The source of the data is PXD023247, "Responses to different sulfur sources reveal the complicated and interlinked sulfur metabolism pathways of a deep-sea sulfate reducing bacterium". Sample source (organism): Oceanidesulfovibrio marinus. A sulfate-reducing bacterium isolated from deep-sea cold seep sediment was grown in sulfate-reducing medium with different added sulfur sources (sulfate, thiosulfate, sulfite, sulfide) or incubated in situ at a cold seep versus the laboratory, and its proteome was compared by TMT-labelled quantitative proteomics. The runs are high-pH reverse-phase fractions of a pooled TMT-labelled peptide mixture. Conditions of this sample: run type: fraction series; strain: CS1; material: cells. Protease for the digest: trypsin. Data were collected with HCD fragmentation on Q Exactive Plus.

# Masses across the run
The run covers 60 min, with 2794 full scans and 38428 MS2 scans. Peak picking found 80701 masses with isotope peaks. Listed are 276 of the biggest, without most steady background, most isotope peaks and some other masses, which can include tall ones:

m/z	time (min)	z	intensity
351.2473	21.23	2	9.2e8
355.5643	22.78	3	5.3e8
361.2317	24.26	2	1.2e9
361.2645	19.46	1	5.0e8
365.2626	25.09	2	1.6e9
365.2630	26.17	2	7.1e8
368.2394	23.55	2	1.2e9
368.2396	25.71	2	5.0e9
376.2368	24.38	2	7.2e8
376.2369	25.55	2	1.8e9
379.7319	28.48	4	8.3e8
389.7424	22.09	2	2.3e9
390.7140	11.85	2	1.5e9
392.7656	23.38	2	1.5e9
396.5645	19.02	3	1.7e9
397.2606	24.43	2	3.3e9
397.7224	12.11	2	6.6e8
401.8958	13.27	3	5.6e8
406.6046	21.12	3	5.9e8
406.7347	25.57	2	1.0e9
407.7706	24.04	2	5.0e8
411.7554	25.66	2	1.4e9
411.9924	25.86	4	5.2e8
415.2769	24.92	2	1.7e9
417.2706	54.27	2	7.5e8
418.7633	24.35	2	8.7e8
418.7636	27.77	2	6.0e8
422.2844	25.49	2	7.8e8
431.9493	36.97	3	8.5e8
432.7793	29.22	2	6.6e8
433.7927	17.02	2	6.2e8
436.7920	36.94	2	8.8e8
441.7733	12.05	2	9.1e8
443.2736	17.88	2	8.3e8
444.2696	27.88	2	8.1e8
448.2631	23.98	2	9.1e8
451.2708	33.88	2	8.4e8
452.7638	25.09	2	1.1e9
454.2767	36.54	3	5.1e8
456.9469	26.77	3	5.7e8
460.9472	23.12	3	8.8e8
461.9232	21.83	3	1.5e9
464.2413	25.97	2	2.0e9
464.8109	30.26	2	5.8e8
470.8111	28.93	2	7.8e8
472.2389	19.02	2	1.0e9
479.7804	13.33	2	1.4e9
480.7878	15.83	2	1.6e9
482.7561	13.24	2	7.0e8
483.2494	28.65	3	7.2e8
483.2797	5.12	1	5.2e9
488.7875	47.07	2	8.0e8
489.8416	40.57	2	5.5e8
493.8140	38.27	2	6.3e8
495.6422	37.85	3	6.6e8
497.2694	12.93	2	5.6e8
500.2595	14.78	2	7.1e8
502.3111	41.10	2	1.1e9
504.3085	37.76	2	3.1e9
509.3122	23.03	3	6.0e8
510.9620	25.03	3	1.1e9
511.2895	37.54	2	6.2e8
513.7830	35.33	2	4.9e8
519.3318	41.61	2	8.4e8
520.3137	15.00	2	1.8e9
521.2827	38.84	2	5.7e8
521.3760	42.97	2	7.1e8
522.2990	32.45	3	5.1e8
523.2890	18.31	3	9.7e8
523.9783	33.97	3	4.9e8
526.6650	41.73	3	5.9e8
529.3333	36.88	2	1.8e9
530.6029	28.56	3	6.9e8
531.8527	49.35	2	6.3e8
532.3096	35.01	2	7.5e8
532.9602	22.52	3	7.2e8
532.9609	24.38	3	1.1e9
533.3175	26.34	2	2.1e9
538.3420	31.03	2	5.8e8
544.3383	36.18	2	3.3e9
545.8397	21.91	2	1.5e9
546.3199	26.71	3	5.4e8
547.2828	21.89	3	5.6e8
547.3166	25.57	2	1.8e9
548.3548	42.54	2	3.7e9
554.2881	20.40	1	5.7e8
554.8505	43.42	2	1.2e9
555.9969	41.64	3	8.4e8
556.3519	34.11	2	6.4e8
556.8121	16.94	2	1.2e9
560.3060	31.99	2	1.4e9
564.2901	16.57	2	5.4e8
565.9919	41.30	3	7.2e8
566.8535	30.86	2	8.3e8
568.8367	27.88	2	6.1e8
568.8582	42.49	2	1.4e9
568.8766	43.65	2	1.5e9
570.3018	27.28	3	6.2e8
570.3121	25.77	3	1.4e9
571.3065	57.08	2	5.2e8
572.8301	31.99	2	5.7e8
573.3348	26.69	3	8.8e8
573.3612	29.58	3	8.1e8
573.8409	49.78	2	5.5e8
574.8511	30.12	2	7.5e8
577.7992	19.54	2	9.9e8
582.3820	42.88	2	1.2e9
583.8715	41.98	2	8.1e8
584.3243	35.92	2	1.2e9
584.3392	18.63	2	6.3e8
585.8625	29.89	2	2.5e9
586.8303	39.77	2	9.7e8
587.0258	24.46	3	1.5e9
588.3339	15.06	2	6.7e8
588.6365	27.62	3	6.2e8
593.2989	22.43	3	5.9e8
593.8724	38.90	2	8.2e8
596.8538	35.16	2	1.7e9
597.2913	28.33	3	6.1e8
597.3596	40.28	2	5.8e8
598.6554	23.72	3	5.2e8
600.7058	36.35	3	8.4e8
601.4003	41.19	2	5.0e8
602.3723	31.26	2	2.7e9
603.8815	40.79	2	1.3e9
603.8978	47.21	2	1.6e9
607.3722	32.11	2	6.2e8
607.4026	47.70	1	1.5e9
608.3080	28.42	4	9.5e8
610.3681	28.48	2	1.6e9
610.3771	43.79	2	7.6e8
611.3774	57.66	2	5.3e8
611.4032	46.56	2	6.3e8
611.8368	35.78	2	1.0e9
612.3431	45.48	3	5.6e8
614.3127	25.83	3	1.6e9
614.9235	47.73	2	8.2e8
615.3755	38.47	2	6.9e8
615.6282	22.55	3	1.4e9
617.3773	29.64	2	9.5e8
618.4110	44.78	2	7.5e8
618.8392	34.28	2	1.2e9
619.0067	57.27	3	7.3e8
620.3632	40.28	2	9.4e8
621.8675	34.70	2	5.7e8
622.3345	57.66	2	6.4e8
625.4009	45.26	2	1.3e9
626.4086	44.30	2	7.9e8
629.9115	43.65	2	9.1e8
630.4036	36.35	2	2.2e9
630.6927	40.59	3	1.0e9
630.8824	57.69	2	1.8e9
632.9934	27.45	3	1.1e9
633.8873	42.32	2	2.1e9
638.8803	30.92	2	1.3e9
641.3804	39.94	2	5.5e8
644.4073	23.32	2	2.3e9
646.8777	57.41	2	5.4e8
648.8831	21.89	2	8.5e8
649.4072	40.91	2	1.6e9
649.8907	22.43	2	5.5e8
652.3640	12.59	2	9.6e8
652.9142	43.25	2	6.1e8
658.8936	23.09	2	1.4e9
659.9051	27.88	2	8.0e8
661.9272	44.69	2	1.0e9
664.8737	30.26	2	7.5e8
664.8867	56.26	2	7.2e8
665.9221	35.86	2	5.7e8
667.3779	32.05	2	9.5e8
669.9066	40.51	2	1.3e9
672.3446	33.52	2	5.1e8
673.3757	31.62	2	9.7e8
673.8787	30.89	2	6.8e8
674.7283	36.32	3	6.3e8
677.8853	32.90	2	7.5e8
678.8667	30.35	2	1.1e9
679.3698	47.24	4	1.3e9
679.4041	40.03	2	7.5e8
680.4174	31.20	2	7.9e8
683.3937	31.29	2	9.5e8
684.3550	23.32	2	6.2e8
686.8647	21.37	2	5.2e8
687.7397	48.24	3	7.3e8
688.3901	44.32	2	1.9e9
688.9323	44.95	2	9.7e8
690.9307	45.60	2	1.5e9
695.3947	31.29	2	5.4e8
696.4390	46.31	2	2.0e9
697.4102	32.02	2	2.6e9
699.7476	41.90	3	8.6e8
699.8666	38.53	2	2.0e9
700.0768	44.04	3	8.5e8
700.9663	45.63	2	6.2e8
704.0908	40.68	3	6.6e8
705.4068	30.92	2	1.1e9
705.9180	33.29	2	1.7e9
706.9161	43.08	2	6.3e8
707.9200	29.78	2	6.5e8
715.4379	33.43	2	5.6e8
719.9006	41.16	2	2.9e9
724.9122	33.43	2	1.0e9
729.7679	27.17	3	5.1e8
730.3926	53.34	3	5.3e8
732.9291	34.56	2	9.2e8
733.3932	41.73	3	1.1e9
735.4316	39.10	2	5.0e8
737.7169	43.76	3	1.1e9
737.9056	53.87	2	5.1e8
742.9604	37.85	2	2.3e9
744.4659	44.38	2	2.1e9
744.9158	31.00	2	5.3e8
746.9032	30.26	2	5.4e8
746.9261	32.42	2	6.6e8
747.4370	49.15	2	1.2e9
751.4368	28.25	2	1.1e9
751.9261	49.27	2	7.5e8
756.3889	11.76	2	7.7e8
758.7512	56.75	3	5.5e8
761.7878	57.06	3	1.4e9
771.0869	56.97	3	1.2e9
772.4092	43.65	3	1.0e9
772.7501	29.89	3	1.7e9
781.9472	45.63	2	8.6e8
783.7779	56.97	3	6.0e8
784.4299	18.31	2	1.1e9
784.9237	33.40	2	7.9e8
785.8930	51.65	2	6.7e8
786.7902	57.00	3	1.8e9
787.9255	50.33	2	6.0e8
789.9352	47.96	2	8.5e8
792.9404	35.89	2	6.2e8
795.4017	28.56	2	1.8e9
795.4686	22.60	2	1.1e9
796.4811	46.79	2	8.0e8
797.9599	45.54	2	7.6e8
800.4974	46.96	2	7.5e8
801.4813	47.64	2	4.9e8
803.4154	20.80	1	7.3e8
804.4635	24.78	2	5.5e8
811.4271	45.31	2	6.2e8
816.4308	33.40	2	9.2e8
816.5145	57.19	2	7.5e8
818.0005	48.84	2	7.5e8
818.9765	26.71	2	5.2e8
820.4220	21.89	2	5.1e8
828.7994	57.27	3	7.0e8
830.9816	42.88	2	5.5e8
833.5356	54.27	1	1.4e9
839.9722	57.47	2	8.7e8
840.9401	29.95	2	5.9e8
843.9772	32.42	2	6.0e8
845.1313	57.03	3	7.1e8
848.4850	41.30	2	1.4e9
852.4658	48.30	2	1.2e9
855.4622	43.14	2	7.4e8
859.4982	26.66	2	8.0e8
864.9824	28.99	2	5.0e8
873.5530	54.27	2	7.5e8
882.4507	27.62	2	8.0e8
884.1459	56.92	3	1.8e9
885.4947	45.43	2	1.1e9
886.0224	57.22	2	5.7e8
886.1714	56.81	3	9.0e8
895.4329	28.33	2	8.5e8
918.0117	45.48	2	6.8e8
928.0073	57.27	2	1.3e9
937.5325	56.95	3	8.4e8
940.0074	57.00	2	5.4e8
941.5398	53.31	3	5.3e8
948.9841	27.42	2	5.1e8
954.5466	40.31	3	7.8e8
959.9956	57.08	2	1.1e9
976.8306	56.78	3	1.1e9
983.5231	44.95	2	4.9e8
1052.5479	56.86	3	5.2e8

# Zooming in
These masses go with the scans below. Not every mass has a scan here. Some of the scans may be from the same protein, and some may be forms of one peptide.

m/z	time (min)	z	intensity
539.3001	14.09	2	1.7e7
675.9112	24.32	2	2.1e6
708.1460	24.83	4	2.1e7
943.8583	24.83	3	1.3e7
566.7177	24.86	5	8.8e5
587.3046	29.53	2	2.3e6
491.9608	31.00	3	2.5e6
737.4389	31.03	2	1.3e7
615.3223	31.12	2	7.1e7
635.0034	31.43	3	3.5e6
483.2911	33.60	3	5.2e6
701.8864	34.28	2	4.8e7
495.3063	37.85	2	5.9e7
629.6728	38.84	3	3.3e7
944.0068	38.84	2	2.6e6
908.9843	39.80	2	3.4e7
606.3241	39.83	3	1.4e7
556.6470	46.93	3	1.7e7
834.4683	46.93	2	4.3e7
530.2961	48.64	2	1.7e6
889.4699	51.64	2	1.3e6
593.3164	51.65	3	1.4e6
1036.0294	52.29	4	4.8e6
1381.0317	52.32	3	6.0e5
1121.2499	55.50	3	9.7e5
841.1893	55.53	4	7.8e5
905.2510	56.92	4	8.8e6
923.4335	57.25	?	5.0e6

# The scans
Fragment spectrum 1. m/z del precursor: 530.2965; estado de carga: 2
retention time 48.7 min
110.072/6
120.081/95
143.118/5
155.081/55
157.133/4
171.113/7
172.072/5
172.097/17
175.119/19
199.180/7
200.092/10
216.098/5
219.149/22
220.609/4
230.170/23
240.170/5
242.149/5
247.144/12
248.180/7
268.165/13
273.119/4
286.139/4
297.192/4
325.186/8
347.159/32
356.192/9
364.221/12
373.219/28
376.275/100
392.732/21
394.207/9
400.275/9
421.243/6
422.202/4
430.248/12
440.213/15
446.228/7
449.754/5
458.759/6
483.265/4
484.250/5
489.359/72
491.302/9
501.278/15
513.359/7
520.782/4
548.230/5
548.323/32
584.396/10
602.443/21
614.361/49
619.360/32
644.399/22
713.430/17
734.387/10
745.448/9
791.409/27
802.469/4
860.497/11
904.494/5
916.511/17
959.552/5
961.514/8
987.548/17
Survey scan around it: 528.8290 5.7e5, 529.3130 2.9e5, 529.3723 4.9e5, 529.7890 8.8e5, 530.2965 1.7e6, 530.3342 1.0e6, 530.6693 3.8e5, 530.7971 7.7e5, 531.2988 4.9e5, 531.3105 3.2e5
Assignments: none made
Ranked matches: not identified
Some peaks fit a peptide that may have been co-isolated: (+229.16)-GIMLTGGGALLK(+229.16) (3+, m/z 530.33): y1 376.275, b2 400.275, y2 489.359, y3 602.443, b4 644.399, b5 745.448, b6 802.469, b8 916.511, b9 987.548

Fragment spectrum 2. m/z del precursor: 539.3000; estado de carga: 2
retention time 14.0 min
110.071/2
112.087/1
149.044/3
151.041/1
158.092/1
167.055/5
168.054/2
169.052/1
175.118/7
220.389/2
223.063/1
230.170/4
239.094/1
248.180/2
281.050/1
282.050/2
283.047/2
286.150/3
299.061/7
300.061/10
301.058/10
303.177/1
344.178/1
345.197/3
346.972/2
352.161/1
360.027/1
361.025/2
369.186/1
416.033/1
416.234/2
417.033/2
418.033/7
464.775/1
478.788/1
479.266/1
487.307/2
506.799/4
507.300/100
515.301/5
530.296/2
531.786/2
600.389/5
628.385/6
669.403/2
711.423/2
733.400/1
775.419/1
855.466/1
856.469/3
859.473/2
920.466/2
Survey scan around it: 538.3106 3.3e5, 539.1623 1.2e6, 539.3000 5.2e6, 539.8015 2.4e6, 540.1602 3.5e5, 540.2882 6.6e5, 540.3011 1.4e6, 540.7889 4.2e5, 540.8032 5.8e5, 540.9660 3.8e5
Assignments:
mz,ion
175.118,y1 +R
303.177,y2 +Q
733.400,y6
345.197,b1 +(+229.16)-D
416.234,b2 +A
515.301,b3 +V
628.385,b4 +I
775.419,b5 +M(+15.99)
158.092,y1-NH3
286.150,y2-NH3
669.403,y6-CH4SO
711.423,b5-CH4SO
487.307,a3
600.389,a4
507.300,parent-CH4SO 2+
530.296,parent-H2O 2+
112.087,Imm-R-NH3
230.170,whole tag
Ranked matches:
* (+229.16)-DAVIM(+15.99)QR (confidence 0.90)
Source protein: Efflux RND transporter periplasmic adaptor subunit (DQK91_01460, A0A6P1ZQ27)

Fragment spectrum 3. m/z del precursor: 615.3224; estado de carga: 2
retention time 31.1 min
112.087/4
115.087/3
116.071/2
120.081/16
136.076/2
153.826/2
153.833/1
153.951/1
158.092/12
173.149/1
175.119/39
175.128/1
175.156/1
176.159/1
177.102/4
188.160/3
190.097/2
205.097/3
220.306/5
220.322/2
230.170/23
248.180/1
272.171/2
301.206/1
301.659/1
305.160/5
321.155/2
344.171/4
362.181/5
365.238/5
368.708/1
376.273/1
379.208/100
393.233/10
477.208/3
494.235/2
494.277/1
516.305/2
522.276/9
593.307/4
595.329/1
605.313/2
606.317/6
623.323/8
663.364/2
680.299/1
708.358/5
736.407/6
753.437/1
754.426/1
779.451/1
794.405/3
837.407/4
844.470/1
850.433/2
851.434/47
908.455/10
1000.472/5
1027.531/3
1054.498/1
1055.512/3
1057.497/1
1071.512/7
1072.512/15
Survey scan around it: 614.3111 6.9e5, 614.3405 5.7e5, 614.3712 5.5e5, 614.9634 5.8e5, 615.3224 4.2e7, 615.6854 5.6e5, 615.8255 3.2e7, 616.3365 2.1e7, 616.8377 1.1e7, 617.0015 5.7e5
Assignments:
mz,ion
175.119,y1 +R
379.208,y3 +GF
494.235,y4 +D
837.407,y7 +ETL
393.233,b1 +(+229.16)-Y
522.276,b2 +E
623.323,b3 +T
736.407,b4 +L
851.434,b5 +D
908.455,b6 +G
158.092,y1-NH3
305.160,y2-NH3
362.181,y3-NH3
477.208,y4-NH3
605.313,b3-H2O
365.238,a1
494.277,a2
595.329,a3
606.317,parent-H2O 2+
177.102,internal GF-CO
205.097,internal GF
112.087,Imm-R-NH3
120.081,Imm-F
136.076,Imm-Y
230.170,whole tag
Ranked matches:
* (+229.16)-YETLDGFR (confidence 0.99)
Source protein: Outer membrane lipoprotein carrier protein LolA (E8L03_03775, A0ABX6NCY0)

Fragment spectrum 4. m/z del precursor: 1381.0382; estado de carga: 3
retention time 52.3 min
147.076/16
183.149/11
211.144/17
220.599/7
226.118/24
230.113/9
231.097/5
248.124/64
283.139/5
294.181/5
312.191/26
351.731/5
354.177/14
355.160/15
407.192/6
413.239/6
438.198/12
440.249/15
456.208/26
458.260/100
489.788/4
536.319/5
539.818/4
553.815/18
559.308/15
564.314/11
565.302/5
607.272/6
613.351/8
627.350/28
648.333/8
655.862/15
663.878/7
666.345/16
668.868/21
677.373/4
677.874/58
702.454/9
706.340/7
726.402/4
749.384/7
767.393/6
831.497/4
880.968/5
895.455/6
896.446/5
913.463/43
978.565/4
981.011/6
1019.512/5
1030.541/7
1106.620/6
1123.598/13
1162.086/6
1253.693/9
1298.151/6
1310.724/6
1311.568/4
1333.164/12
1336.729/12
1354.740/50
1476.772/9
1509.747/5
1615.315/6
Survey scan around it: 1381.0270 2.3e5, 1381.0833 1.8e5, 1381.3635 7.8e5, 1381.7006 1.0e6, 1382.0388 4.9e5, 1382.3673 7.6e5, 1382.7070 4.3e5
Assignments:
mz,ion
147.076,y1 +Q
248.124,y2 +T
458.260,y4 +PL
559.308,y5 +T
913.463,y8 +PQE
1123.598,y10 +PL
1476.772,y14
702.454,b2 +(+229.16)-K(+229.16)D
351.731,b2 2+
831.497,b3 +E
978.565,b4 +F
489.788,b4 2+
1106.620,b5 +Q
553.815,b5 2+
1253.693,b6 +F
627.350,b6 2+
1354.740,b7 +T
677.874,b7 2+
726.402,b8 2+ +P
880.968,b11 2+ +PPD
981.011,b13 2+ +AE
1030.541,b14 2+ +V
1333.164,b20 2+
1509.747,b24 2+
230.113,y2-H2O
231.097,y2-NH3
440.249,y4-H2O
895.455,y8-H2O
1336.729,b7-H2O
668.868,b7-H2O 2+
183.149,internal PL-CO
211.144,internal PL
226.118,internal PQ
283.139,internal PQG
294.181,internal TPL-H2O
312.191,internal TPL
354.177,internal GAPQ
355.160,internal PQE
407.192,internal PPPD
413.239,internal TPLT
456.208,internal PQET
564.314,internal PQGAPL
565.302,internal PLPQE
607.272,internal PPPDAE
666.345,internal PLPQET
Ranked matches:
* (+229.16)-K(+229.16)DEFQFTPPPDAEVFDNTGAPQGAPLPQETPLTQ (confidence 0.99)
Source protein: Outer membrane lipoprotein carrier protein LolA (E8L03_03775, A0ABX6NCY0)

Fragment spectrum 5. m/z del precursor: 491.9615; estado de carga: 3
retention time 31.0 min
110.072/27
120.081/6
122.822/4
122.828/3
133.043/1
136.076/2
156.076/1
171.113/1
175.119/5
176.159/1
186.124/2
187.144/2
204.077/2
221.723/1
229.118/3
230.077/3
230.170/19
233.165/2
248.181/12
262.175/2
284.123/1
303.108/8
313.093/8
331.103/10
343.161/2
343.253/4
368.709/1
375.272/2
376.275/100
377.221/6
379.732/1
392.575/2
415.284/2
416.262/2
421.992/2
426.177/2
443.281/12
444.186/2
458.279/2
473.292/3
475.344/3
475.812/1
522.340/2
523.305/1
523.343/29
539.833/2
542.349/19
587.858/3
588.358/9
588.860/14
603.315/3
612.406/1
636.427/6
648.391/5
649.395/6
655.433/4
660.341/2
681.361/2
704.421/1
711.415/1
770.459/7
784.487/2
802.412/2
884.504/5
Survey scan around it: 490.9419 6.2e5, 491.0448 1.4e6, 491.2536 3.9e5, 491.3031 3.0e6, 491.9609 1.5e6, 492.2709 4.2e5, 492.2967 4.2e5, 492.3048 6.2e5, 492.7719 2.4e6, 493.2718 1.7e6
Assignments:
mz,ion
376.275,y1 +K(+229.16)
443.281,b3 +(+229.16)-GGV
542.349,b4 +V
655.433,b5 +L
770.459,b6 +D
884.504,b7 +N
473.292,y2-H2O
802.412,y5-NH3
415.284,a3
343.161,internal LDN
230.170,whole tag
Ranked matches:
* (+229.16)-GGVVLDNVDK(+229.16) (confidence 0.99)
Source protein: MCE family protein (DQK91_04095, A0A6P1ZND8)

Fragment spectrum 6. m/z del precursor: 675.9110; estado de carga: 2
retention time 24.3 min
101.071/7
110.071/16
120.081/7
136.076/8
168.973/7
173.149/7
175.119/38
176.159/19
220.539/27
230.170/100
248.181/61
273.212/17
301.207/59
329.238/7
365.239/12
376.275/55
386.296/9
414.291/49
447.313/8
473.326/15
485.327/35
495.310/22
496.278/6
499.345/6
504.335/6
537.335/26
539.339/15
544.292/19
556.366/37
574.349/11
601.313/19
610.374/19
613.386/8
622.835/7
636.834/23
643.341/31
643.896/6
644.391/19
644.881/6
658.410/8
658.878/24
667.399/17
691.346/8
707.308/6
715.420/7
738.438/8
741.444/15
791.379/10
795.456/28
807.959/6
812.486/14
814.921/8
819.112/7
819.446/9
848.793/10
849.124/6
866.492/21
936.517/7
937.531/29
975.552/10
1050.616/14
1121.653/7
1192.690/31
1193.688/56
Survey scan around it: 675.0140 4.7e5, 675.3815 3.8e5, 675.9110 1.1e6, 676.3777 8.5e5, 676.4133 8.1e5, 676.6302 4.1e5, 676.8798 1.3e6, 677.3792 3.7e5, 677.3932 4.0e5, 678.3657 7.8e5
Assignments:
mz,ion
376.275,y1 +K(+229.16)
539.339,y2 +Y
610.374,y3 +A
738.438,y4 +Q
795.456,y5 +G
866.492,y6 +A
937.531,y7 +A
1050.616,y8 +I
301.207,b1 +(+229.16)-A
414.291,b2 +I
485.327,b3 +A
556.366,b4 +A
613.386,b5 +G
741.444,b6 +Q
812.486,b7 +A
975.552,b8 +Y
273.212,a1
386.296,a2
667.399,parent-NH3 2+
101.071,Imm-Q
136.076,Imm-Y
230.170,whole tag
Ranked matches:
* (+229.16)-AIAAGQAYK(+229.16) (confidence 0.99)
Source protein: Cytochrome C (DQK91_18065, A0A6P1ZEJ1)

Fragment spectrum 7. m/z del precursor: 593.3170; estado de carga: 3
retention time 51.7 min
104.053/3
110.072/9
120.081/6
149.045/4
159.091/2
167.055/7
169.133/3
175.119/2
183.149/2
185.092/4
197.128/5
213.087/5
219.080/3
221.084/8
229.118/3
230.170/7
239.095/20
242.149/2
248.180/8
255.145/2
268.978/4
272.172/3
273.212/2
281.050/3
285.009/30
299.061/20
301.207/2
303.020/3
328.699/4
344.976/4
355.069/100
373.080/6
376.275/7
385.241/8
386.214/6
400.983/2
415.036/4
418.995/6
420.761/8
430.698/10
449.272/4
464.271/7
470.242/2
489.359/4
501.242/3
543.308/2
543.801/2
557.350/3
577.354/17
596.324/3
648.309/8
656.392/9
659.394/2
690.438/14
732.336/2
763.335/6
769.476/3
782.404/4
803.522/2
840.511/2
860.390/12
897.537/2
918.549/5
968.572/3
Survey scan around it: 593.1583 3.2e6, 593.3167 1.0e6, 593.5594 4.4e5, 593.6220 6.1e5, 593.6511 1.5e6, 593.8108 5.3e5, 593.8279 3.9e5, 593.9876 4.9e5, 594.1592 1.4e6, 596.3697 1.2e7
Assignments:
mz,ion
175.119,y1 +R
272.172,y2 +P
386.214,y3 +N
501.242,y4 +D
648.309,y5 +F
763.335,y6 +D
860.390,y7 +P
430.698,y7 2+
301.207,b1 +(+229.16)-A
464.271,b2 +Y
577.354,b3 +L
690.438,b4 +L
803.522,b5 +L
918.549,b6 +D
255.145,y2-NH3
273.212,a1
120.081,Imm-F
230.170,whole tag
Ranked matches:
* (+229.16)-AYLLLDPDFDNPR (confidence 0.99)
Source protein: AAA+ ATPase domain-containing protein (E8L03_05325, A0ABX6NDY5)

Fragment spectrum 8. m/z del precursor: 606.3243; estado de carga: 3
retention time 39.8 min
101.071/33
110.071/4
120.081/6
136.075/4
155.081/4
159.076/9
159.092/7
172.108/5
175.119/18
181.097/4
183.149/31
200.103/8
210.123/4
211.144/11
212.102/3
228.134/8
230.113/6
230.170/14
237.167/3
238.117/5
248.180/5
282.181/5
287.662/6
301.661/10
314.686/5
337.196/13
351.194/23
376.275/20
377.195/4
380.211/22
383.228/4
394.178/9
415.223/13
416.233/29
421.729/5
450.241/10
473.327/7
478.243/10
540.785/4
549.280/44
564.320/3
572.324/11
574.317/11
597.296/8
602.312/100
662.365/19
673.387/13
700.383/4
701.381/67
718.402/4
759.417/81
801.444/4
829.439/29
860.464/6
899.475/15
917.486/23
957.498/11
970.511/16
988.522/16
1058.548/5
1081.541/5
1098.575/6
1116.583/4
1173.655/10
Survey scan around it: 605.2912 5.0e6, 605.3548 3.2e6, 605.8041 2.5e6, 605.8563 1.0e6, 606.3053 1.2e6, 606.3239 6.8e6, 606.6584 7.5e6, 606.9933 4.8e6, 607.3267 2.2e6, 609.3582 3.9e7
Assignments:
mz,ion
175.119,y1 +R
377.195,y3 +MA
478.243,y4 +T
549.280,y5 +A
662.365,y6 +I
759.417,y7 +P
380.211,y7 2+
860.464,y8 +T
917.486,y9 +G
988.522,y10 +A
1116.583,y11 +Q
416.233,b2 +(+229.16)-GE
602.312,b3 +W
701.381,b4 +V
829.439,b5 +Q
957.498,b7 +AG
1058.548,b8 +T
421.729,y8-H2O 2+
899.475,y9-H2O
450.241,y9-H2O 2+
970.511,y10-H2O
1098.575,y11-H2O
574.317,a3
673.387,a4
801.444,a5
159.076,internal GT
172.108,internal QA-CO
183.149,internal PI-CO
200.103,internal QA
211.144,internal PI
212.102,internal AGT-H2O
228.134,internal VQ
230.113,internal AGT
282.181,internal PIA
383.228,internal TPIA
101.071,Imm-Q
159.092,Imm-W
230.170,whole tag
Ranked matches:
* (+229.16)-GEWVQAGTPIATMAR (confidence 0.99)
Source protein: Efflux RND transporter periplasmic adaptor subunit (DQK91_01460, A0A6P1ZQ27)

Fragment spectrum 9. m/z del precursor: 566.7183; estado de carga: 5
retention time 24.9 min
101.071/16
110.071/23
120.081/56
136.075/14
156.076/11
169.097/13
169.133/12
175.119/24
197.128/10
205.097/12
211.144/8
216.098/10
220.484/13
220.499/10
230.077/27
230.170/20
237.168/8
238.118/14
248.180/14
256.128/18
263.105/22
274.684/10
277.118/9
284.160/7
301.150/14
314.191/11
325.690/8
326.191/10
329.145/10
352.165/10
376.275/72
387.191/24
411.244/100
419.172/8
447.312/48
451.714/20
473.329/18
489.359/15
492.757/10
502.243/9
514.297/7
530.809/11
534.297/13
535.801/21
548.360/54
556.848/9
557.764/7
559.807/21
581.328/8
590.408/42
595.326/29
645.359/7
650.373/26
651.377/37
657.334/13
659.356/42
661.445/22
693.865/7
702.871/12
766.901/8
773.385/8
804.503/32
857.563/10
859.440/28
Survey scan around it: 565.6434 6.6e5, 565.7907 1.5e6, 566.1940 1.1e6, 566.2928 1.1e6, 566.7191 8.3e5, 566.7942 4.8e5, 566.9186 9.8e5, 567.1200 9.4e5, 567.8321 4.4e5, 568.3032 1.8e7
Assignments:
mz,ion
376.275,y1 +K(+229.16)
447.312,y2 +A
548.360,y3 +T
274.684,y3 2+
661.445,y4 +I
857.563,y6 +PV
556.848,y9 2+ +PAS
559.807,b6 2+
595.326,b7 2+ +A
659.356,b8 2+ +Q
702.871,b9 2+ +S
766.901,b10 2+ +Q
859.440,b12 2+ +GQ
693.865,b9-H2O 2+
238.118,internal PAS-H2O
256.128,internal PAS
284.160,internal SPV
101.071,Imm-Q
230.170,whole tag
Ranked matches:
* (+229.16)-K(+229.16)EGEESAQSQGQPASPVITAK(+229.16) (confidence 0.99)
Source protein: Efflux RND transporter periplasmic adaptor subunit (DQK91_01460, A0A6P1ZQ27)

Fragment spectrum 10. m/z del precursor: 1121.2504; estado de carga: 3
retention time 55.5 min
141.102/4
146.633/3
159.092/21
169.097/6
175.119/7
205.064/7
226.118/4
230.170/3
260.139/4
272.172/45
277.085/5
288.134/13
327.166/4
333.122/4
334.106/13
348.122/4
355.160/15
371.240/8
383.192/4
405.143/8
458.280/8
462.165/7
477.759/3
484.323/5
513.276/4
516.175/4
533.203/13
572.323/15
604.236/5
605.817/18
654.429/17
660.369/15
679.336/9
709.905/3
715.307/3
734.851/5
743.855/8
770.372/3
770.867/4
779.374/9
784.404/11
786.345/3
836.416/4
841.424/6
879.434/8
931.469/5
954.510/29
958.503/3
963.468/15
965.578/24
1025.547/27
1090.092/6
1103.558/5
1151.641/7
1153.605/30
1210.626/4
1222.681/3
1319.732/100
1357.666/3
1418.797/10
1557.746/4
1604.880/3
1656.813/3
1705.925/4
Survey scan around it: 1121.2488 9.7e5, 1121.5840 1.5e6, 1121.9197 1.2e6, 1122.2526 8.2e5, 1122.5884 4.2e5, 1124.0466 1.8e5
Assignments:
mz,ion
175.119,y1 +R
272.172,y2 +P
371.240,y3 +V
484.323,y4 +L
654.429,y6 +AV
965.578,y9 +PVD
1151.641,y11 +GE
1222.681,y12 +A
1319.732,y13 +P
660.369,y13 2+
1418.797,y14 +V
709.905,y14 2+
1604.880,y15 +W
1705.925,y16 +T
458.280,b2 +(+229.16)-ID
572.323,b3 +N
784.404,b5 +PD
841.424,b6 +G
954.510,b7 +L
1025.547,b8 +A
1153.605,b9 +Q
1210.626,b10 +G
1357.666,b11 +M(+15.99)
1557.746,b13 +EA
1656.813,b14 +V
141.102,internal PA-CO
169.097,internal PA
205.064,internal GM(+15.99)
226.118,internal PAG
260.139,internal TW-CO
277.085,internal M(+15.99)E
288.134,internal TW
333.122,internal QGM(+15.99)
334.106,internal GM(+15.99)E
348.122,internal M(+15.99)EA
355.160,internal PAGE
383.192,internal PDGL
405.143,internal GM(+15.99)EA
462.165,internal QGM(+15.99)E
159.092,Imm-W
230.170,whole tag
Ranked matches:
* (+229.16)-IDNPDGLAQGM(+15.99)EAVTWVPAGEPVDAVLVPR (confidence 0.99)
Source protein: Efflux RND transporter periplasmic adaptor subunit (DQK91_01460, A0A6P1ZQ27)

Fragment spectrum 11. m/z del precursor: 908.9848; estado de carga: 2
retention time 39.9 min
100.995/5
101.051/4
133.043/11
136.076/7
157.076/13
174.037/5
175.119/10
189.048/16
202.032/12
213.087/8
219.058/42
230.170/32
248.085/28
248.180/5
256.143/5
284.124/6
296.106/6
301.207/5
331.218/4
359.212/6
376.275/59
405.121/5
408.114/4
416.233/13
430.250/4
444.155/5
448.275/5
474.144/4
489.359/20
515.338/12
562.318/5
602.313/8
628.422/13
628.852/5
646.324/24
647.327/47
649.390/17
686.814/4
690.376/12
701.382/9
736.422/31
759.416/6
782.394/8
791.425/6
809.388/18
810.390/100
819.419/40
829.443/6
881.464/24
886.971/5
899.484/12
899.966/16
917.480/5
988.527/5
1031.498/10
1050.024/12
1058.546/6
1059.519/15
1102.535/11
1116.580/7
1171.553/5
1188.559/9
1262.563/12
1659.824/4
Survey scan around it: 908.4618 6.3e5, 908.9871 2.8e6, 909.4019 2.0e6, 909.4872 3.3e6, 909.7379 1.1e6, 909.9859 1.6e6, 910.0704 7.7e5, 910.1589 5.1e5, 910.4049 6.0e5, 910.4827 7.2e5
Same neutral mass as scan 8, at another charge and at about the same time. Recurring here: that scan's b4, b5, b8, y1, y7, y9, y10 and y11.
Assignments:
mz,ion
175.119,y1 +R
759.416,y7
917.480,y9 +GT
988.527,y10 +A
1116.580,y11 +Q
416.233,b2 +(+229.16)-GE
602.313,b3 +W
701.382,b4 +V
829.443,b5 +Q
1058.546,b8 +AGT
899.484,y9-H2O
899.966,parent-H2O 2+
230.170,whole tag
Ranked matches:
* (+229.16)-GEWVQAGTPIATMAR (confidence 0.90)
Source protein: Efflux RND transporter periplasmic adaptor subunit (DQK91_01460, A0A6P1ZQ27)

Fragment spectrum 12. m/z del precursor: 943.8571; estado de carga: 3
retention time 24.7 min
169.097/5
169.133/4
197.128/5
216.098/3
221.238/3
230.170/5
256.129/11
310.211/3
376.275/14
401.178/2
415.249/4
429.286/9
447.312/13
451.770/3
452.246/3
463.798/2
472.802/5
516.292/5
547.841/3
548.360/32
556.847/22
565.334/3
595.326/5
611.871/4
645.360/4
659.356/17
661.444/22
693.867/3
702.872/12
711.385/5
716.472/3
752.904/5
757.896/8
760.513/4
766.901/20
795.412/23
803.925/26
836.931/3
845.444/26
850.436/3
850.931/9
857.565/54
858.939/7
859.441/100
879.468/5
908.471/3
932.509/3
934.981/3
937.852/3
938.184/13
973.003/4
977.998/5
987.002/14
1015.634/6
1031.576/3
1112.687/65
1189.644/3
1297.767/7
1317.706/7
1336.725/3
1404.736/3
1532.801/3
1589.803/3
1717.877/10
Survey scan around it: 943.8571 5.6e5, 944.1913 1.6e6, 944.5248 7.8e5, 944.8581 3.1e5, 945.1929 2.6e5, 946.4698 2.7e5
Same neutral mass as scan 9, in a different charge state and at about the same time. The peaks in common include scan 9's b10 2+, b12 2+, y1, y2, y3, y4, y6 and y9 2+.
Assignments:
mz,ion
376.275,y1 +K(+229.16)
447.312,y2 +A
548.360,y3 +T
661.444,y4 +I
760.513,y5 +V
857.565,y6 +P
429.286,y6 2+
472.802,y7 2+ +S
1015.634,y8 +A
1112.687,y9 +P
556.847,y9 2+
1297.767,y11 +GQ
716.472,b2 +(+229.16)-K(+229.16)E
451.770,b4 2+ +GE
1031.576,b5 +E
516.292,b5 2+
1189.644,b7 +SA
595.326,b7 2+
1317.706,b8 +Q
659.356,b8 2+
1404.736,b9 +S
702.872,b9 2+
1532.801,b10 +Q
766.901,b10 2+
1589.803,b11 +G
795.412,b11 2+
1717.877,b12 +Q
859.441,b12 2+
987.002,b15 2+ +PAS
463.798,y7-H2O 2+
547.841,y9-H2O 2+
611.871,y10-H2O 2+
693.867,b9-H2O 2+
757.896,b10-H2O 2+
850.436,b12-H2O 2+
850.931,b12-NH3 2+
934.981,b14-NH3 2+
977.998,b15-H2O 2+
937.852,parent-H2O 3+
938.184,parent-NH3 3+
169.097,internal PA
169.133,internal PV-CO
197.128,internal PV
216.098,internal QS
256.129,internal PAS
310.211,internal PVI
401.178,internal QSQG
565.334,internal PASPVI
230.170,whole tag
Ranked matches:
* (+229.16)-K(+229.16)EGEESAQSQGQPASPVITAK(+229.16) (confidence 0.99)
Source protein: Efflux RND transporter periplasmic adaptor subunit (DQK91_01460, A0A6P1ZQ27)

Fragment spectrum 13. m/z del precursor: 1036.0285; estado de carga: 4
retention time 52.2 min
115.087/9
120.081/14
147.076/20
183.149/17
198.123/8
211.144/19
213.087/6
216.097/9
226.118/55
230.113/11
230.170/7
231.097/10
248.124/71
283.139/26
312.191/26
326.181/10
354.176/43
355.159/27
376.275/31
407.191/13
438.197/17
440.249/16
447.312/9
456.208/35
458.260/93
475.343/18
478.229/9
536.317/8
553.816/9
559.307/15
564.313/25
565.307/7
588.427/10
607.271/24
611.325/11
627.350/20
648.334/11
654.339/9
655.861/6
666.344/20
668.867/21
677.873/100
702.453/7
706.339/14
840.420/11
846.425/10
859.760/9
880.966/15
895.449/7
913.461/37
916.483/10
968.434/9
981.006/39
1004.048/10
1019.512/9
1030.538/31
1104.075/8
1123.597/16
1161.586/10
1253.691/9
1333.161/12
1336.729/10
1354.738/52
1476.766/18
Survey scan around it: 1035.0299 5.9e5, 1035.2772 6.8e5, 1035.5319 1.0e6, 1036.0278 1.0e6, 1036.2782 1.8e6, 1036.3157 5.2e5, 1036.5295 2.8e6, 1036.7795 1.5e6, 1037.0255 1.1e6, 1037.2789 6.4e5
Same neutral mass as scan 4, in a different charge state and at about the same time. Recurring here: that scan's b20 2+, y1, y2, y4, y5, y8, y10 and y14.
Assignments:
mz,ion
147.076,y1 +Q
248.124,y2 +T
458.260,y4 +PL
559.307,y5 +T
913.461,y8 +PQE
1123.597,y10 +PL
1476.766,y14
702.453,b2 +(+229.16)-K(+229.16)D
553.816,b5 2+ +EFQ
1253.691,b6 +F
627.350,b6 2+
1354.738,b7 +T
677.873,b7 2+
880.966,b11 2+
916.483,b12 2+ +A
981.006,b13 2+ +E
1030.538,b14 2+ +V
1104.075,b15 2+ +F
1161.586,b16 2+ +D
1333.161,b20 2+
230.113,y2-H2O
231.097,y2-NH3
440.249,y4-H2O
895.449,y8-H2O
1336.729,b7-H2O
668.867,b7-H2O 2+
183.149,internal PL-CO
198.123,internal PQ-CO
211.144,internal PL
213.087,internal PD
216.097,internal NT
226.118,internal PQ
283.139,internal PQG
312.191,internal TPL
354.176,internal GAPQ
355.159,internal PQE
407.191,internal PPPD
456.208,internal PQET
478.229,internal PPPDA
564.313,internal PQGAPL
607.271,internal PPPDAE
666.344,internal PLPQET
120.081,Imm-F
230.170,whole tag
Ranked matches:
* (+229.16)-K(+229.16)DEFQFTPPPDAEVFDNTGAPQGAPLPQETPLTQ (confidence 0.99)
Source protein: Outer membrane lipoprotein carrier protein LolA (E8L03_03775, A0ABX6NCY0)

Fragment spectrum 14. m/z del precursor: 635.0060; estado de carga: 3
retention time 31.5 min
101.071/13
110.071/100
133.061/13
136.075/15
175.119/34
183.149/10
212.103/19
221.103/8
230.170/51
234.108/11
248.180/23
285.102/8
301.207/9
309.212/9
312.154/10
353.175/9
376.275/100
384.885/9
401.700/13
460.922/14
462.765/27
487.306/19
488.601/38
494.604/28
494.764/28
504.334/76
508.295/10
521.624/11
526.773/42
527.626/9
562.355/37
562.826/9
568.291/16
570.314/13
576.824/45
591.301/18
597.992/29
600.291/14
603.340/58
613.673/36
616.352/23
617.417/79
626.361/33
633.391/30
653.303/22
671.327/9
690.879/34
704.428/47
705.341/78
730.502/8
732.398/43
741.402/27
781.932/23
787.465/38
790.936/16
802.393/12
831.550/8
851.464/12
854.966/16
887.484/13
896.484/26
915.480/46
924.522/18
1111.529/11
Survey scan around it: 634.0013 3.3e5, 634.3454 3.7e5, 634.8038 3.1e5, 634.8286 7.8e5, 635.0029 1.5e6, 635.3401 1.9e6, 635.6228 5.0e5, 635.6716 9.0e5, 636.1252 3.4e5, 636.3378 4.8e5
Assignments:
mz,ion
376.275,y1 +K(+229.16)
562.355,y2 +W
633.391,y3 +A
704.428,y4 +A
851.464,y5 +M(+15.99)
494.764,y6 2+ +H
591.301,b3 +(+229.16)-TME
705.341,b4 +N
802.393,b5 +P
915.480,b6 +I
526.773,b7 2+ +H
600.291,b8 2+ +M(+15.99)
671.327,b10 2+ +AA
787.465,y5-CH4SO
924.522,y6-CH4SO
462.765,y6-CH4SO 2+
887.484,a6
613.673,parent-CH4SO 3+
110.071,Imm-H
230.170,whole tag
Ranked matches:
* (+229.16)-TMENPIHM(+15.99)AAWK(+229.16) (confidence 0.99)
Source protein: TRAP transporter substrate-binding protein (E8L03_15755, A0ABX6NI76)

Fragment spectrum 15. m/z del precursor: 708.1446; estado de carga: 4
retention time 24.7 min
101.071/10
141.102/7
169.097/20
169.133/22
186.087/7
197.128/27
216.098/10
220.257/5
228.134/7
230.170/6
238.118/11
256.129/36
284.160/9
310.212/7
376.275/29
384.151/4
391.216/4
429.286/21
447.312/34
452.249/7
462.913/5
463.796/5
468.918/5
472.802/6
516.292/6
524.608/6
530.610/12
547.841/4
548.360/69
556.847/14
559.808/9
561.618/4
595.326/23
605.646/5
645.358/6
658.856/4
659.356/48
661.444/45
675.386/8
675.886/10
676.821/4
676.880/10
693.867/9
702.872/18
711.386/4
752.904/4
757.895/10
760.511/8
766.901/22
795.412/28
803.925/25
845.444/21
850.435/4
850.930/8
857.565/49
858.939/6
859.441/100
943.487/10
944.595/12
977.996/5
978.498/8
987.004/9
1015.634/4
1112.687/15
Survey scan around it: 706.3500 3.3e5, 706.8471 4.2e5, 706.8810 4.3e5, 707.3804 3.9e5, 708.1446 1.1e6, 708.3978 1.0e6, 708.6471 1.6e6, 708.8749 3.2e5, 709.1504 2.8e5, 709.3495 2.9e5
Same neutral mass as scan 12, at another charge and at about the same time. Shared peaks include scan 12's y4, y5, y6, y6 2+, y7 2+, y8, y9 and y9 2+.
Assignments:
mz,ion
376.275,y1 +K(+229.16)
447.312,y2 +A
548.360,y3 +T
661.444,y4 +I
760.511,y5 +V
857.565,y6 +P
429.286,y6 2+
944.595,y7 +S
472.802,y7 2+
1015.634,y8 +A
1112.687,y9 +P
556.847,y9 2+
516.292,b5 2+
559.808,b6 2+ +S
595.326,b7 2+ +A
659.356,b8 2+ +Q
702.872,b9 2+ +S
766.901,b10 2+ +Q
795.412,b11 2+ +G
859.441,b12 2+ +Q
943.487,b14 2+ +PA
987.004,b15 2+ +S
463.796,y7-H2O 2+
547.841,y9-H2O 2+
693.867,b9-H2O 2+
757.895,b10-H2O 2+
850.435,b12-H2O 2+
850.930,b12-NH3 2+
977.996,b15-H2O 2+
978.498,b15-NH3 2+
141.102,internal PA-CO
169.097,internal PA
169.133,internal PV-CO
186.087,internal QG
197.128,internal PV
216.098,internal QS
238.118,internal PAS-H2O
256.129,internal PAS
284.160,internal SPV
310.212,internal PVI
452.249,internal PASPV
101.071,Imm-Q
230.170,whole tag
Ranked matches:
* (+229.16)-K(+229.16)EGEESAQSQGQPASPVITAK(+229.16) (confidence 0.99)
Source protein: Efflux RND transporter periplasmic adaptor subunit (DQK91_01460, A0A6P1ZQ27)

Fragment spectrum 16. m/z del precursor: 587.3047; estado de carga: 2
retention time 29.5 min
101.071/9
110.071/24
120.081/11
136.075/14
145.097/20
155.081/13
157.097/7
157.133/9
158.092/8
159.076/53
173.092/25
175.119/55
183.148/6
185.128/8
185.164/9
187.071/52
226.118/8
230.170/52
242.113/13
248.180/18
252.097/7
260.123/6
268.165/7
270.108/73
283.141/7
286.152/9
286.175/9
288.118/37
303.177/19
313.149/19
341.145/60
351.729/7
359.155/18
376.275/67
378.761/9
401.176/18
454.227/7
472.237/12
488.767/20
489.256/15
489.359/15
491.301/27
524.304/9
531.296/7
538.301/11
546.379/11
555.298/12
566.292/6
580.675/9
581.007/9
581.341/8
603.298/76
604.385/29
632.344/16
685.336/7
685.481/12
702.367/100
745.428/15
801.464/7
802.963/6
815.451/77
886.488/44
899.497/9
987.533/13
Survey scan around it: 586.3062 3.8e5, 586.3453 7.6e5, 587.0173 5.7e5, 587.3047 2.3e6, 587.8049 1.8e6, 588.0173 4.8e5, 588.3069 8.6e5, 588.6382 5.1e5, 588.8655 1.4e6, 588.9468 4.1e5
Assignments:
mz,ion
175.119,y1 +R
303.177,y2 +Q
489.256,y3 +W
603.298,y4 +N
702.367,y5 +V
815.451,y6 +L
886.488,y7 +A
987.533,y8 +T
187.071,b2 +DA
288.118,b3 +T
359.155,b4 +A
472.237,b5 +L
158.092,y1-NH3
286.152,y2-NH3
685.336,y5-NH3
270.108,b3-H2O
341.145,b4-H2O
454.227,b5-H2O
159.076,a2
260.123,a3
145.097,internal AT-CO
155.081,internal AT-H2O
157.133,internal AL-CO
173.092,internal AT
185.128,internal AL
268.165,internal TAL-H2O
286.175,internal TAL
101.071,Imm-Q
Ranked matches:
* DATALVNWQR (confidence 0.99)
Source protein: Ectoine hydrolase DoeA (doeA, A0ABX6NH58)

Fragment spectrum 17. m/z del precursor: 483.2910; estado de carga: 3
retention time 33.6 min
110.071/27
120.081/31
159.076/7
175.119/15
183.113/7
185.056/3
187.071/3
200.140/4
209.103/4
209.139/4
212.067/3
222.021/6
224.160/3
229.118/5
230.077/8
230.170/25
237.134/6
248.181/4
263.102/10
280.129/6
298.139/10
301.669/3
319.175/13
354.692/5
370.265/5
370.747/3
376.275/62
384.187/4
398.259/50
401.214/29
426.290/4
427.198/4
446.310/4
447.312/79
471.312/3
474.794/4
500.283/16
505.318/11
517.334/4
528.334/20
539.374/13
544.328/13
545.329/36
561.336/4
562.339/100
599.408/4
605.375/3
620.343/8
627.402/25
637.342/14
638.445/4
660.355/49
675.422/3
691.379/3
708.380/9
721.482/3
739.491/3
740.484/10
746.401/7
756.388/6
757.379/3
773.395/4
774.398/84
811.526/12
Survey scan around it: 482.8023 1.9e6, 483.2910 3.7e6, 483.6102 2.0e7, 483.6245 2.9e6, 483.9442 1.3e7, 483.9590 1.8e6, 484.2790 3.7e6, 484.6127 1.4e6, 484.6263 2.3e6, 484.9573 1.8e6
Assignments:
mz,ion
175.119,y1 +R
401.214,y3 +PE
500.283,y4 +V
637.342,y5 +H
319.175,y5 2+
708.380,y6 +A
354.692,y6 2+
471.312,b3 +(+229.16)-GAL
528.334,b4 +G
627.402,b5 +V
740.484,b6 +L
811.526,b7 +A
474.794,b8 2+ +H
384.187,y3-NH3
599.408,a5
110.071,Imm-H
230.170,whole tag
Ranked matches:
* (+229.16)-GALGVLAHVPER (confidence 0.99)
Source protein: Methyltransferase domain-containing protein (E8L03_06030, A0ABX6ND31)

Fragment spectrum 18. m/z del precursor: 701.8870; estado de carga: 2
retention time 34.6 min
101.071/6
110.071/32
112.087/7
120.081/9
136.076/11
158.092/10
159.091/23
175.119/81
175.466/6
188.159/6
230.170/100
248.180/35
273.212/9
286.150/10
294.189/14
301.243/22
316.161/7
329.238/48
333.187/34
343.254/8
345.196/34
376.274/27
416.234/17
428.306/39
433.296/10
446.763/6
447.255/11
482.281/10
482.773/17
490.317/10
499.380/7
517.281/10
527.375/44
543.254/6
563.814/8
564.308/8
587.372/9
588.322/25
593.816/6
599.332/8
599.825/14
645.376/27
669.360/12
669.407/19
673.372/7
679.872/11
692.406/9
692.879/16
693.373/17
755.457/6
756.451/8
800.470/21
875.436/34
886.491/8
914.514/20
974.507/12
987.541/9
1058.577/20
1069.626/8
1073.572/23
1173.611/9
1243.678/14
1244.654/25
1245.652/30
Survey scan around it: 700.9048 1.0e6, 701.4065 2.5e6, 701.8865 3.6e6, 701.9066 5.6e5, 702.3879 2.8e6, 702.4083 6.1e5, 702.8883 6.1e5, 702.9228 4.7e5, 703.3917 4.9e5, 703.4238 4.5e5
Against scan 16, this peptide measures about 229.16 Da heavier. The peaks in common include scan 16's y1, y7 and y8. Shifted by that mass: scan 16's b2 to 416.234, b3 to 517.281, b4 to 588.322.
Assignments:
mz,ion
175.119,y1 +R
886.491,y7
987.541,y8 +T
1058.577,y9 +A
345.196,b1 +(+229.16)-D
416.234,b2 +A
517.281,b3 +T
588.322,b4 +A
800.470,b6 +LV
914.514,b7 +N
158.092,y1-NH3
286.150,y2-NH3
692.879,parent-H2O 2+
693.373,parent-NH3 2+
101.071,Imm-Q
112.087,Imm-R-NH3
159.091,Imm-W
230.170,whole tag
Ranked matches:
* (+229.16)-DATALVNWQR (confidence 0.99)
Source protein: Ectoine hydrolase DoeA (doeA, A0ABX6NH58)

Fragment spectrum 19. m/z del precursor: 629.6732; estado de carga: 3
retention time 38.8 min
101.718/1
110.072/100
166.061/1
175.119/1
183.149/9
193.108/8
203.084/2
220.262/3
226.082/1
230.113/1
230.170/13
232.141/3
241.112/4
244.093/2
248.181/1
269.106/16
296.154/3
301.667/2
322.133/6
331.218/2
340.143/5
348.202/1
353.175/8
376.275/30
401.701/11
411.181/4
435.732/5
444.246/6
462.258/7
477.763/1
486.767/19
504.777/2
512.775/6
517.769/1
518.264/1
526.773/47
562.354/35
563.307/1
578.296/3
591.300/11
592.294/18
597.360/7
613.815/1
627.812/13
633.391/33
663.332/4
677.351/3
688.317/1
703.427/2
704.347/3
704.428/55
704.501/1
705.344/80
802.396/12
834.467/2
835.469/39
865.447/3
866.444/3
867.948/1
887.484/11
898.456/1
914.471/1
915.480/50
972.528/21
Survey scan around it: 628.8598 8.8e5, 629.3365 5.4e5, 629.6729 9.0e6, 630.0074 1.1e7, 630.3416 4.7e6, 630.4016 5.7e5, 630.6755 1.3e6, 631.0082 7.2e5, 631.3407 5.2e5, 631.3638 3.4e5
Relative to scan 14, this peptide measures about 16.00 Da lighter. The peaks in common include scan 14's b4, b5, b6, b7 2+, y1, y2, y3 and y4. Moved by the same mass, divided by the ion's charge: that scan's b8 2+ to 592.294, b10 2+ to 663.332, y5 to 835.469, y6 2+ to 486.767.
Assignments:
mz,ion
376.275,y1 +K(+229.16)
562.354,y2 +W
633.391,y3 +A
704.428,y4 +A
835.469,y5 +M
972.528,y6 +H
486.767,y6 2+
331.218,b1 +(+229.16)-T
462.258,b2 +M
591.300,b3 +E
705.344,b4 +N
802.396,b5 +P
915.480,b6 +I
526.773,b7 2+ +H
592.294,b8 2+ +M
627.812,b9 2+ +A
663.332,b10 2+ +A
444.246,b2-H2O
688.317,b4-NH3
898.456,b6-NH3
517.769,b7-H2O 2+
518.264,b7-NH3 2+
563.307,a3
677.351,a4
887.484,a6
203.084,internal MA
226.082,internal EN-H2O
241.112,internal HM-CO
244.093,internal EN
269.106,internal HM
340.143,internal HMA
348.202,internal PIH
411.181,internal HMAA
110.072,Imm-H
230.170,whole tag
Ranked matches:
* (+229.16)-TMENPIHMAAWK(+229.16) (confidence 0.99)
Source protein: TRAP transporter substrate-binding protein (E8L03_15755, A0ABX6NI76)

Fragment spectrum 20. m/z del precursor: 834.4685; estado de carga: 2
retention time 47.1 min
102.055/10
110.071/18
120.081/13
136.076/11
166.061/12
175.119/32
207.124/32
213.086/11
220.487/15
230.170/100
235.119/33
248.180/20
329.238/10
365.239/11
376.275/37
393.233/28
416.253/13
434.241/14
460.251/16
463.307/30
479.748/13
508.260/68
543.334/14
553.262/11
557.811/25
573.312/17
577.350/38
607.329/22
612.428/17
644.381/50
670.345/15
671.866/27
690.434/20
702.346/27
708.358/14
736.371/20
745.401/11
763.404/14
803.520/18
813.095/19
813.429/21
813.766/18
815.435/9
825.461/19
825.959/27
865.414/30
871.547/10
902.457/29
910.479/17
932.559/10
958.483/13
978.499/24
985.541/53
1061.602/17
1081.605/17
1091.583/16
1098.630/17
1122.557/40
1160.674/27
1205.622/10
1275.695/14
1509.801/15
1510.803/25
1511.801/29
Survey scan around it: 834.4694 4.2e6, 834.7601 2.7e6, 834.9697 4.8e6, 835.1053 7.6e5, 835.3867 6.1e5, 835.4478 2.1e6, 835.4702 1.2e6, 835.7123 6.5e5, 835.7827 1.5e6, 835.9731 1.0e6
Assignments:
mz,ion
376.275,y1 +K(+229.16)
463.307,y2 +S
577.350,y3 +N
690.434,y4 +L
803.520,y5 +L
932.559,y6 +E
1061.602,y7 +E
1160.674,y8 +V
1275.695,y9 +D
393.233,b1 +(+229.16)-Y
508.260,b2 +D
607.329,b3 +V
736.371,b4 +E
865.414,b5 +E
978.499,b6 +L
1091.583,b7 +L
1205.622,b8 +N
365.239,a1
825.461,parent-H2O 2+
825.959,parent-NH3 2+
102.055,Imm-E
136.076,Imm-Y
230.170,whole tag
Ranked matches:
* (+229.16)-YDVEELLNSK(+229.16) (confidence 0.99)
Source protein: Outer membrane lipoprotein carrier protein LolA (E8L03_03775, A0ABX6NCY0)
Further peaks fit a co-eluting peptide: (+229.16)-IAETPC(+57.02)GM(+15.99)LNAIGLQNIGVER (3+, m/z 834.44): y1 175.119, y4 460.251, b3 543.334, b4 644.381, y7 815.435, b7 958.483, y9 985.541, y10 1098.630

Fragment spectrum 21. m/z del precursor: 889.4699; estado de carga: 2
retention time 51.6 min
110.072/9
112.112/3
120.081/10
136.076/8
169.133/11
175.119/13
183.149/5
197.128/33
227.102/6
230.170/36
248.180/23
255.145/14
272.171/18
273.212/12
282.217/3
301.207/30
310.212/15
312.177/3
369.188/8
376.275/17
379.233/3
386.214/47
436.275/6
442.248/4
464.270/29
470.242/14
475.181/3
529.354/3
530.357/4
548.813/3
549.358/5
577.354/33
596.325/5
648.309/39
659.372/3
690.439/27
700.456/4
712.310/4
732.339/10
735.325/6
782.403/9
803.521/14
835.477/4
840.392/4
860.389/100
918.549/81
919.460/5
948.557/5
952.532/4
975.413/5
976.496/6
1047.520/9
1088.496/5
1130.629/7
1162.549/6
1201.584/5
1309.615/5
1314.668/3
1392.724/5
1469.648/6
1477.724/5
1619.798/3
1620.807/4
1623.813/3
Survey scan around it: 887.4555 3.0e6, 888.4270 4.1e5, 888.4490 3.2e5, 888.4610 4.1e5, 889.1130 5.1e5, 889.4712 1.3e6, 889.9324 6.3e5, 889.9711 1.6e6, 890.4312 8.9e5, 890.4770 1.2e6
The same neutral mass as scan 7, at another charge and at about the same time. The peaks in common include that scan's b4, b5, b6, y1, y2, y3, y5 and y7.
Assignments:
mz,ion
175.119,y1 +R
272.171,y2 +P
386.214,y3 +N
648.309,y5 +FD
860.389,y7 +PD
975.413,y8 +D
1088.496,y9 +L
1201.584,y10 +L
1314.668,y11 +L
1477.724,y12 +Y
301.207,b1 +(+229.16)-A
464.270,b2 +Y
577.354,b3 +L
690.439,b4 +L
803.521,b5 +L
918.549,b6 +D
1130.629,b8 +PD
1392.724,b10 +FD
255.145,y2-NH3
369.188,y3-NH3
273.212,a1
436.275,a2
549.358,a3
475.181,internal DPDF
120.081,Imm-F
136.076,Imm-Y
230.170,whole tag
Ranked matches:
* (+229.16)-AYLLLDPDFDNPR (confidence 0.99)
Source protein: AAA+ ATPase domain-containing protein (E8L03_05325, A0ABX6NDY5)

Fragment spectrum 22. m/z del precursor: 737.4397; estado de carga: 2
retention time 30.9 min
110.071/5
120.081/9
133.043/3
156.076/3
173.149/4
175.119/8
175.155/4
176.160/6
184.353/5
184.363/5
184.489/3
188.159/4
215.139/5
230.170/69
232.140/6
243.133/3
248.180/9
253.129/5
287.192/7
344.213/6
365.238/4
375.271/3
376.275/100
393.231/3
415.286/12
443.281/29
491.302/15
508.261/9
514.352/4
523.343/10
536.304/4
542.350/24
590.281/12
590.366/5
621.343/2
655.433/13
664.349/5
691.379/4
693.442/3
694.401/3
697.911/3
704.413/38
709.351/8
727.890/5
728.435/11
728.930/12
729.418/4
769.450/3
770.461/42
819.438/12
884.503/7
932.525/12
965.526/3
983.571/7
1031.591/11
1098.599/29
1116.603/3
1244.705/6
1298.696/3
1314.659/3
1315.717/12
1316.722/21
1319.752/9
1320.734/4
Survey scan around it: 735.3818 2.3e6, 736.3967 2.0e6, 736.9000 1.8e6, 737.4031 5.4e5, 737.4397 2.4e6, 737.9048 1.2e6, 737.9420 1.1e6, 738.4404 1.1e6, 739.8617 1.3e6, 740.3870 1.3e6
Same neutral mass as scan 5, at another charge and at about the same time. The peaks in common include scan 5's b3, b4, b5, b6, b7 and y1.
Assignments:
mz,ion
376.275,y1 +K(+229.16)
491.302,y2 +D
590.366,y3 +V
704.413,y4 +N
819.438,y5 +D
932.525,y6 +L
1031.591,y7 +V
287.192,b1 +(+229.16)-G
344.213,b2 +G
443.281,b3 +V
542.350,b4 +V
655.433,b5 +L
770.461,b6 +D
884.503,b7 +N
983.571,b8 +V
1098.599,b9 +D
415.286,a3
514.352,a4
728.435,parent-H2O 2+
728.930,parent-NH3 2+
230.170,whole tag
Ranked matches:
* (+229.16)-GGVVLDNVDK(+229.16) (confidence 0.99)
Source protein: MCE family protein (DQK91_04095, A0A6P1ZND8)

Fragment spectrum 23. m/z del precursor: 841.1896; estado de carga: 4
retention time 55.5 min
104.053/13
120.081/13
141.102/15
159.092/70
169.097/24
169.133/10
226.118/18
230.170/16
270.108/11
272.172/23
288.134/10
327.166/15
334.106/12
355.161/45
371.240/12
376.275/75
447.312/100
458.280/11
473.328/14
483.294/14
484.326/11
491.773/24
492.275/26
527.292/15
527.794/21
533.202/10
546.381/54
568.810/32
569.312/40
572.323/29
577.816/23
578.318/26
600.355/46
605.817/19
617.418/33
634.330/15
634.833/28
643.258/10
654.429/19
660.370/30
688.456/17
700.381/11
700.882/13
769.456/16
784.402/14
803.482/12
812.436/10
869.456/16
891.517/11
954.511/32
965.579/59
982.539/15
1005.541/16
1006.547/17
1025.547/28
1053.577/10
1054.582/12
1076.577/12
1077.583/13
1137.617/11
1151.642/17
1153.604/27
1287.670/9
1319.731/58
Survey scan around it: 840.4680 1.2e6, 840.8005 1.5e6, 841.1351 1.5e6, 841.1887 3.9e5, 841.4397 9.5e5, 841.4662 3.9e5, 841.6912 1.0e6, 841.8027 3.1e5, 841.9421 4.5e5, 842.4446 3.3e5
The same neutral mass as scan 10, in a different charge state and at about the same time. Shared peaks include that scan's y2, y3, y4, y6, y9, y11, y13 and y13 2+.
Assignments:
mz,ion
272.172,y2 +PR
371.240,y3 +V
484.326,y4 +L
654.429,y6 +AV
769.456,y7 +D
965.579,y9 +PV
483.294,y9 2+
1151.642,y11 +GE
1319.731,y13 +PA
660.370,y13 2+
458.280,b2 +(+229.16)-ID
572.323,b3 +N
784.402,b5 +PD
954.511,b7 +GL
1025.547,b8 +A
1153.604,b9 +Q
226.118,internal PAG
270.108,internal PDG
334.106,internal GM(+15.99)E
355.161,internal PAGE
104.053,Imm-M
159.092,Imm-W
230.170,whole tag
Ranked matches:
* (+229.16)-IDNPDGLAQGM(+15.99)EAVTWVPAGEPVDAVLVPR (confidence 0.99)
Source protein: Efflux RND transporter periplasmic adaptor subunit (DQK91_01460, A0A6P1ZQ27)

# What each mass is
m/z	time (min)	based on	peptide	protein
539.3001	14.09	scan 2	(+229.16)-DAVIM(+15.99)QR	Efflux RND transporter periplasmic adaptor subunit (A0A6P1ZQ27)
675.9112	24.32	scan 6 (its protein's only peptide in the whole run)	(+229.16)-AIAAGQAYK(+229.16)	Cytochrome C (A0A6P1ZEJ1) (rests on one peptide)
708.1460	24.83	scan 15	(+229.16)-K(+229.16)EGEESAQSQGQPASPVITAK(+229.16)	Efflux RND transporter periplasmic adaptor subunit (A0A6P1ZQ27)
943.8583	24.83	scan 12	(+229.16)-K(+229.16)EGEESAQSQGQPASPVITAK(+229.16)	Efflux RND transporter periplasmic adaptor subunit (A0A6P1ZQ27)
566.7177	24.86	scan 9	(+229.16)-K(+229.16)EGEESAQSQGQPASPVITAK(+229.16)	Efflux RND transporter periplasmic adaptor subunit (A0A6P1ZQ27)
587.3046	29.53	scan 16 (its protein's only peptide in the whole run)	DATALVNWQR	doeA (rests on one peptide)
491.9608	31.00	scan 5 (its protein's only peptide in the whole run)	(+229.16)-GGVVLDNVDK(+229.16)	MCE family protein (A0A6P1ZND8) (rests on one peptide)
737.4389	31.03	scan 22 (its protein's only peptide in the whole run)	(+229.16)-GGVVLDNVDK(+229.16)	MCE family protein (A0A6P1ZND8) (rests on one peptide)
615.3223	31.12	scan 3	(+229.16)-YETLDGFR	Outer membrane lipoprotein carrier protein LolA (A0ABX6NCY0)
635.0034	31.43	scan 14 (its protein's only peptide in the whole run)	(+229.16)-TMENPIHM(+15.99)AAWK(+229.16)	TRAP transporter substrate-binding protein (A0ABX6NI76) (rests on one peptide)
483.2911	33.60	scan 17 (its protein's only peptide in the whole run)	(+229.16)-GALGVLAHVPER	Methyltransferase domain-containing protein (A0ABX6ND31) (rests on one peptide)
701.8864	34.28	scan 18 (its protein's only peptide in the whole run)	(+229.16)-DATALVNWQR	doeA (rests on one peptide)
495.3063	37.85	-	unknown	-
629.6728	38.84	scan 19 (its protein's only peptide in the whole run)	(+229.16)-TMENPIHMAAWK(+229.16)	TRAP transporter substrate-binding protein (A0ABX6NI76) (rests on one peptide)
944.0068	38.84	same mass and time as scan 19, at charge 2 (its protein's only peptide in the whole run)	(+229.16)-TMENPIHMAAWK(+229.16)	TRAP transporter substrate-binding protein (A0ABX6NI76) (rests on one peptide)
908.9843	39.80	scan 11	(+229.16)-GEWVQAGTPIATMAR	Efflux RND transporter periplasmic adaptor subunit (A0A6P1ZQ27)
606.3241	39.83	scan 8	(+229.16)-GEWVQAGTPIATMAR	Efflux RND transporter periplasmic adaptor subunit (A0A6P1ZQ27)
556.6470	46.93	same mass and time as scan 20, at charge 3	(+229.16)-YDVEELLNSK(+229.16)	Outer membrane lipoprotein carrier protein LolA (A0ABX6NCY0)
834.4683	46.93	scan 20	(+229.16)-YDVEELLNSK(+229.16)	Outer membrane lipoprotein carrier protein LolA (A0ABX6NCY0)
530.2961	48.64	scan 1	unknown	-
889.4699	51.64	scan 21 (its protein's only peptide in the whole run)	(+229.16)-AYLLLDPDFDNPR	AAA+ ATPase domain-containing protein (A0ABX6NDY5) (rests on one peptide)
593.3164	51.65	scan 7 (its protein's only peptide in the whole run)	(+229.16)-AYLLLDPDFDNPR	AAA+ ATPase domain-containing protein (A0ABX6NDY5) (rests on one peptide)
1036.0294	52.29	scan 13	(+229.16)-K(+229.16)DEFQFTPPPDAEVFDNTGAPQGAPLPQETPLTQ	Outer membrane lipoprotein carrier protein LolA (A0ABX6NCY0)
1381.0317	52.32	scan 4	(+229.16)-K(+229.16)DEFQFTPPPDAEVFDNTGAPQGAPLPQETPLTQ	Outer membrane lipoprotein carrier protein LolA (A0ABX6NCY0)
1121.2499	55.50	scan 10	(+229.16)-IDNPDGLAQGM(+15.99)EAVTWVPAGEPVDAVLVPR	Efflux RND transporter periplasmic adaptor subunit (A0A6P1ZQ27)
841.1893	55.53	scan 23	(+229.16)-IDNPDGLAQGM(+15.99)EAVTWVPAGEPVDAVLVPR	Efflux RND transporter periplasmic adaptor subunit (A0A6P1ZQ27)
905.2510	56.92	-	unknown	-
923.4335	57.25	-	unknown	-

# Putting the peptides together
- Scans 2, 8, 9, 10, 11, 12, 15 and 23: 4 peptides of Efflux RND transporter periplasmic adaptor subunit (DQK91_01460, A0A6P1ZQ27). These scans cover residues 34-54, 202-216 and 273-309 of its 379 residues.
- Scans 3, 4, 13 and 20: 3 peptides of Outer membrane lipoprotein carrier protein LolA (E8L03_03775, A0ABX6NCY0). These scans cover residues 47-54, 116-125 and 210-243 of its 243 residues.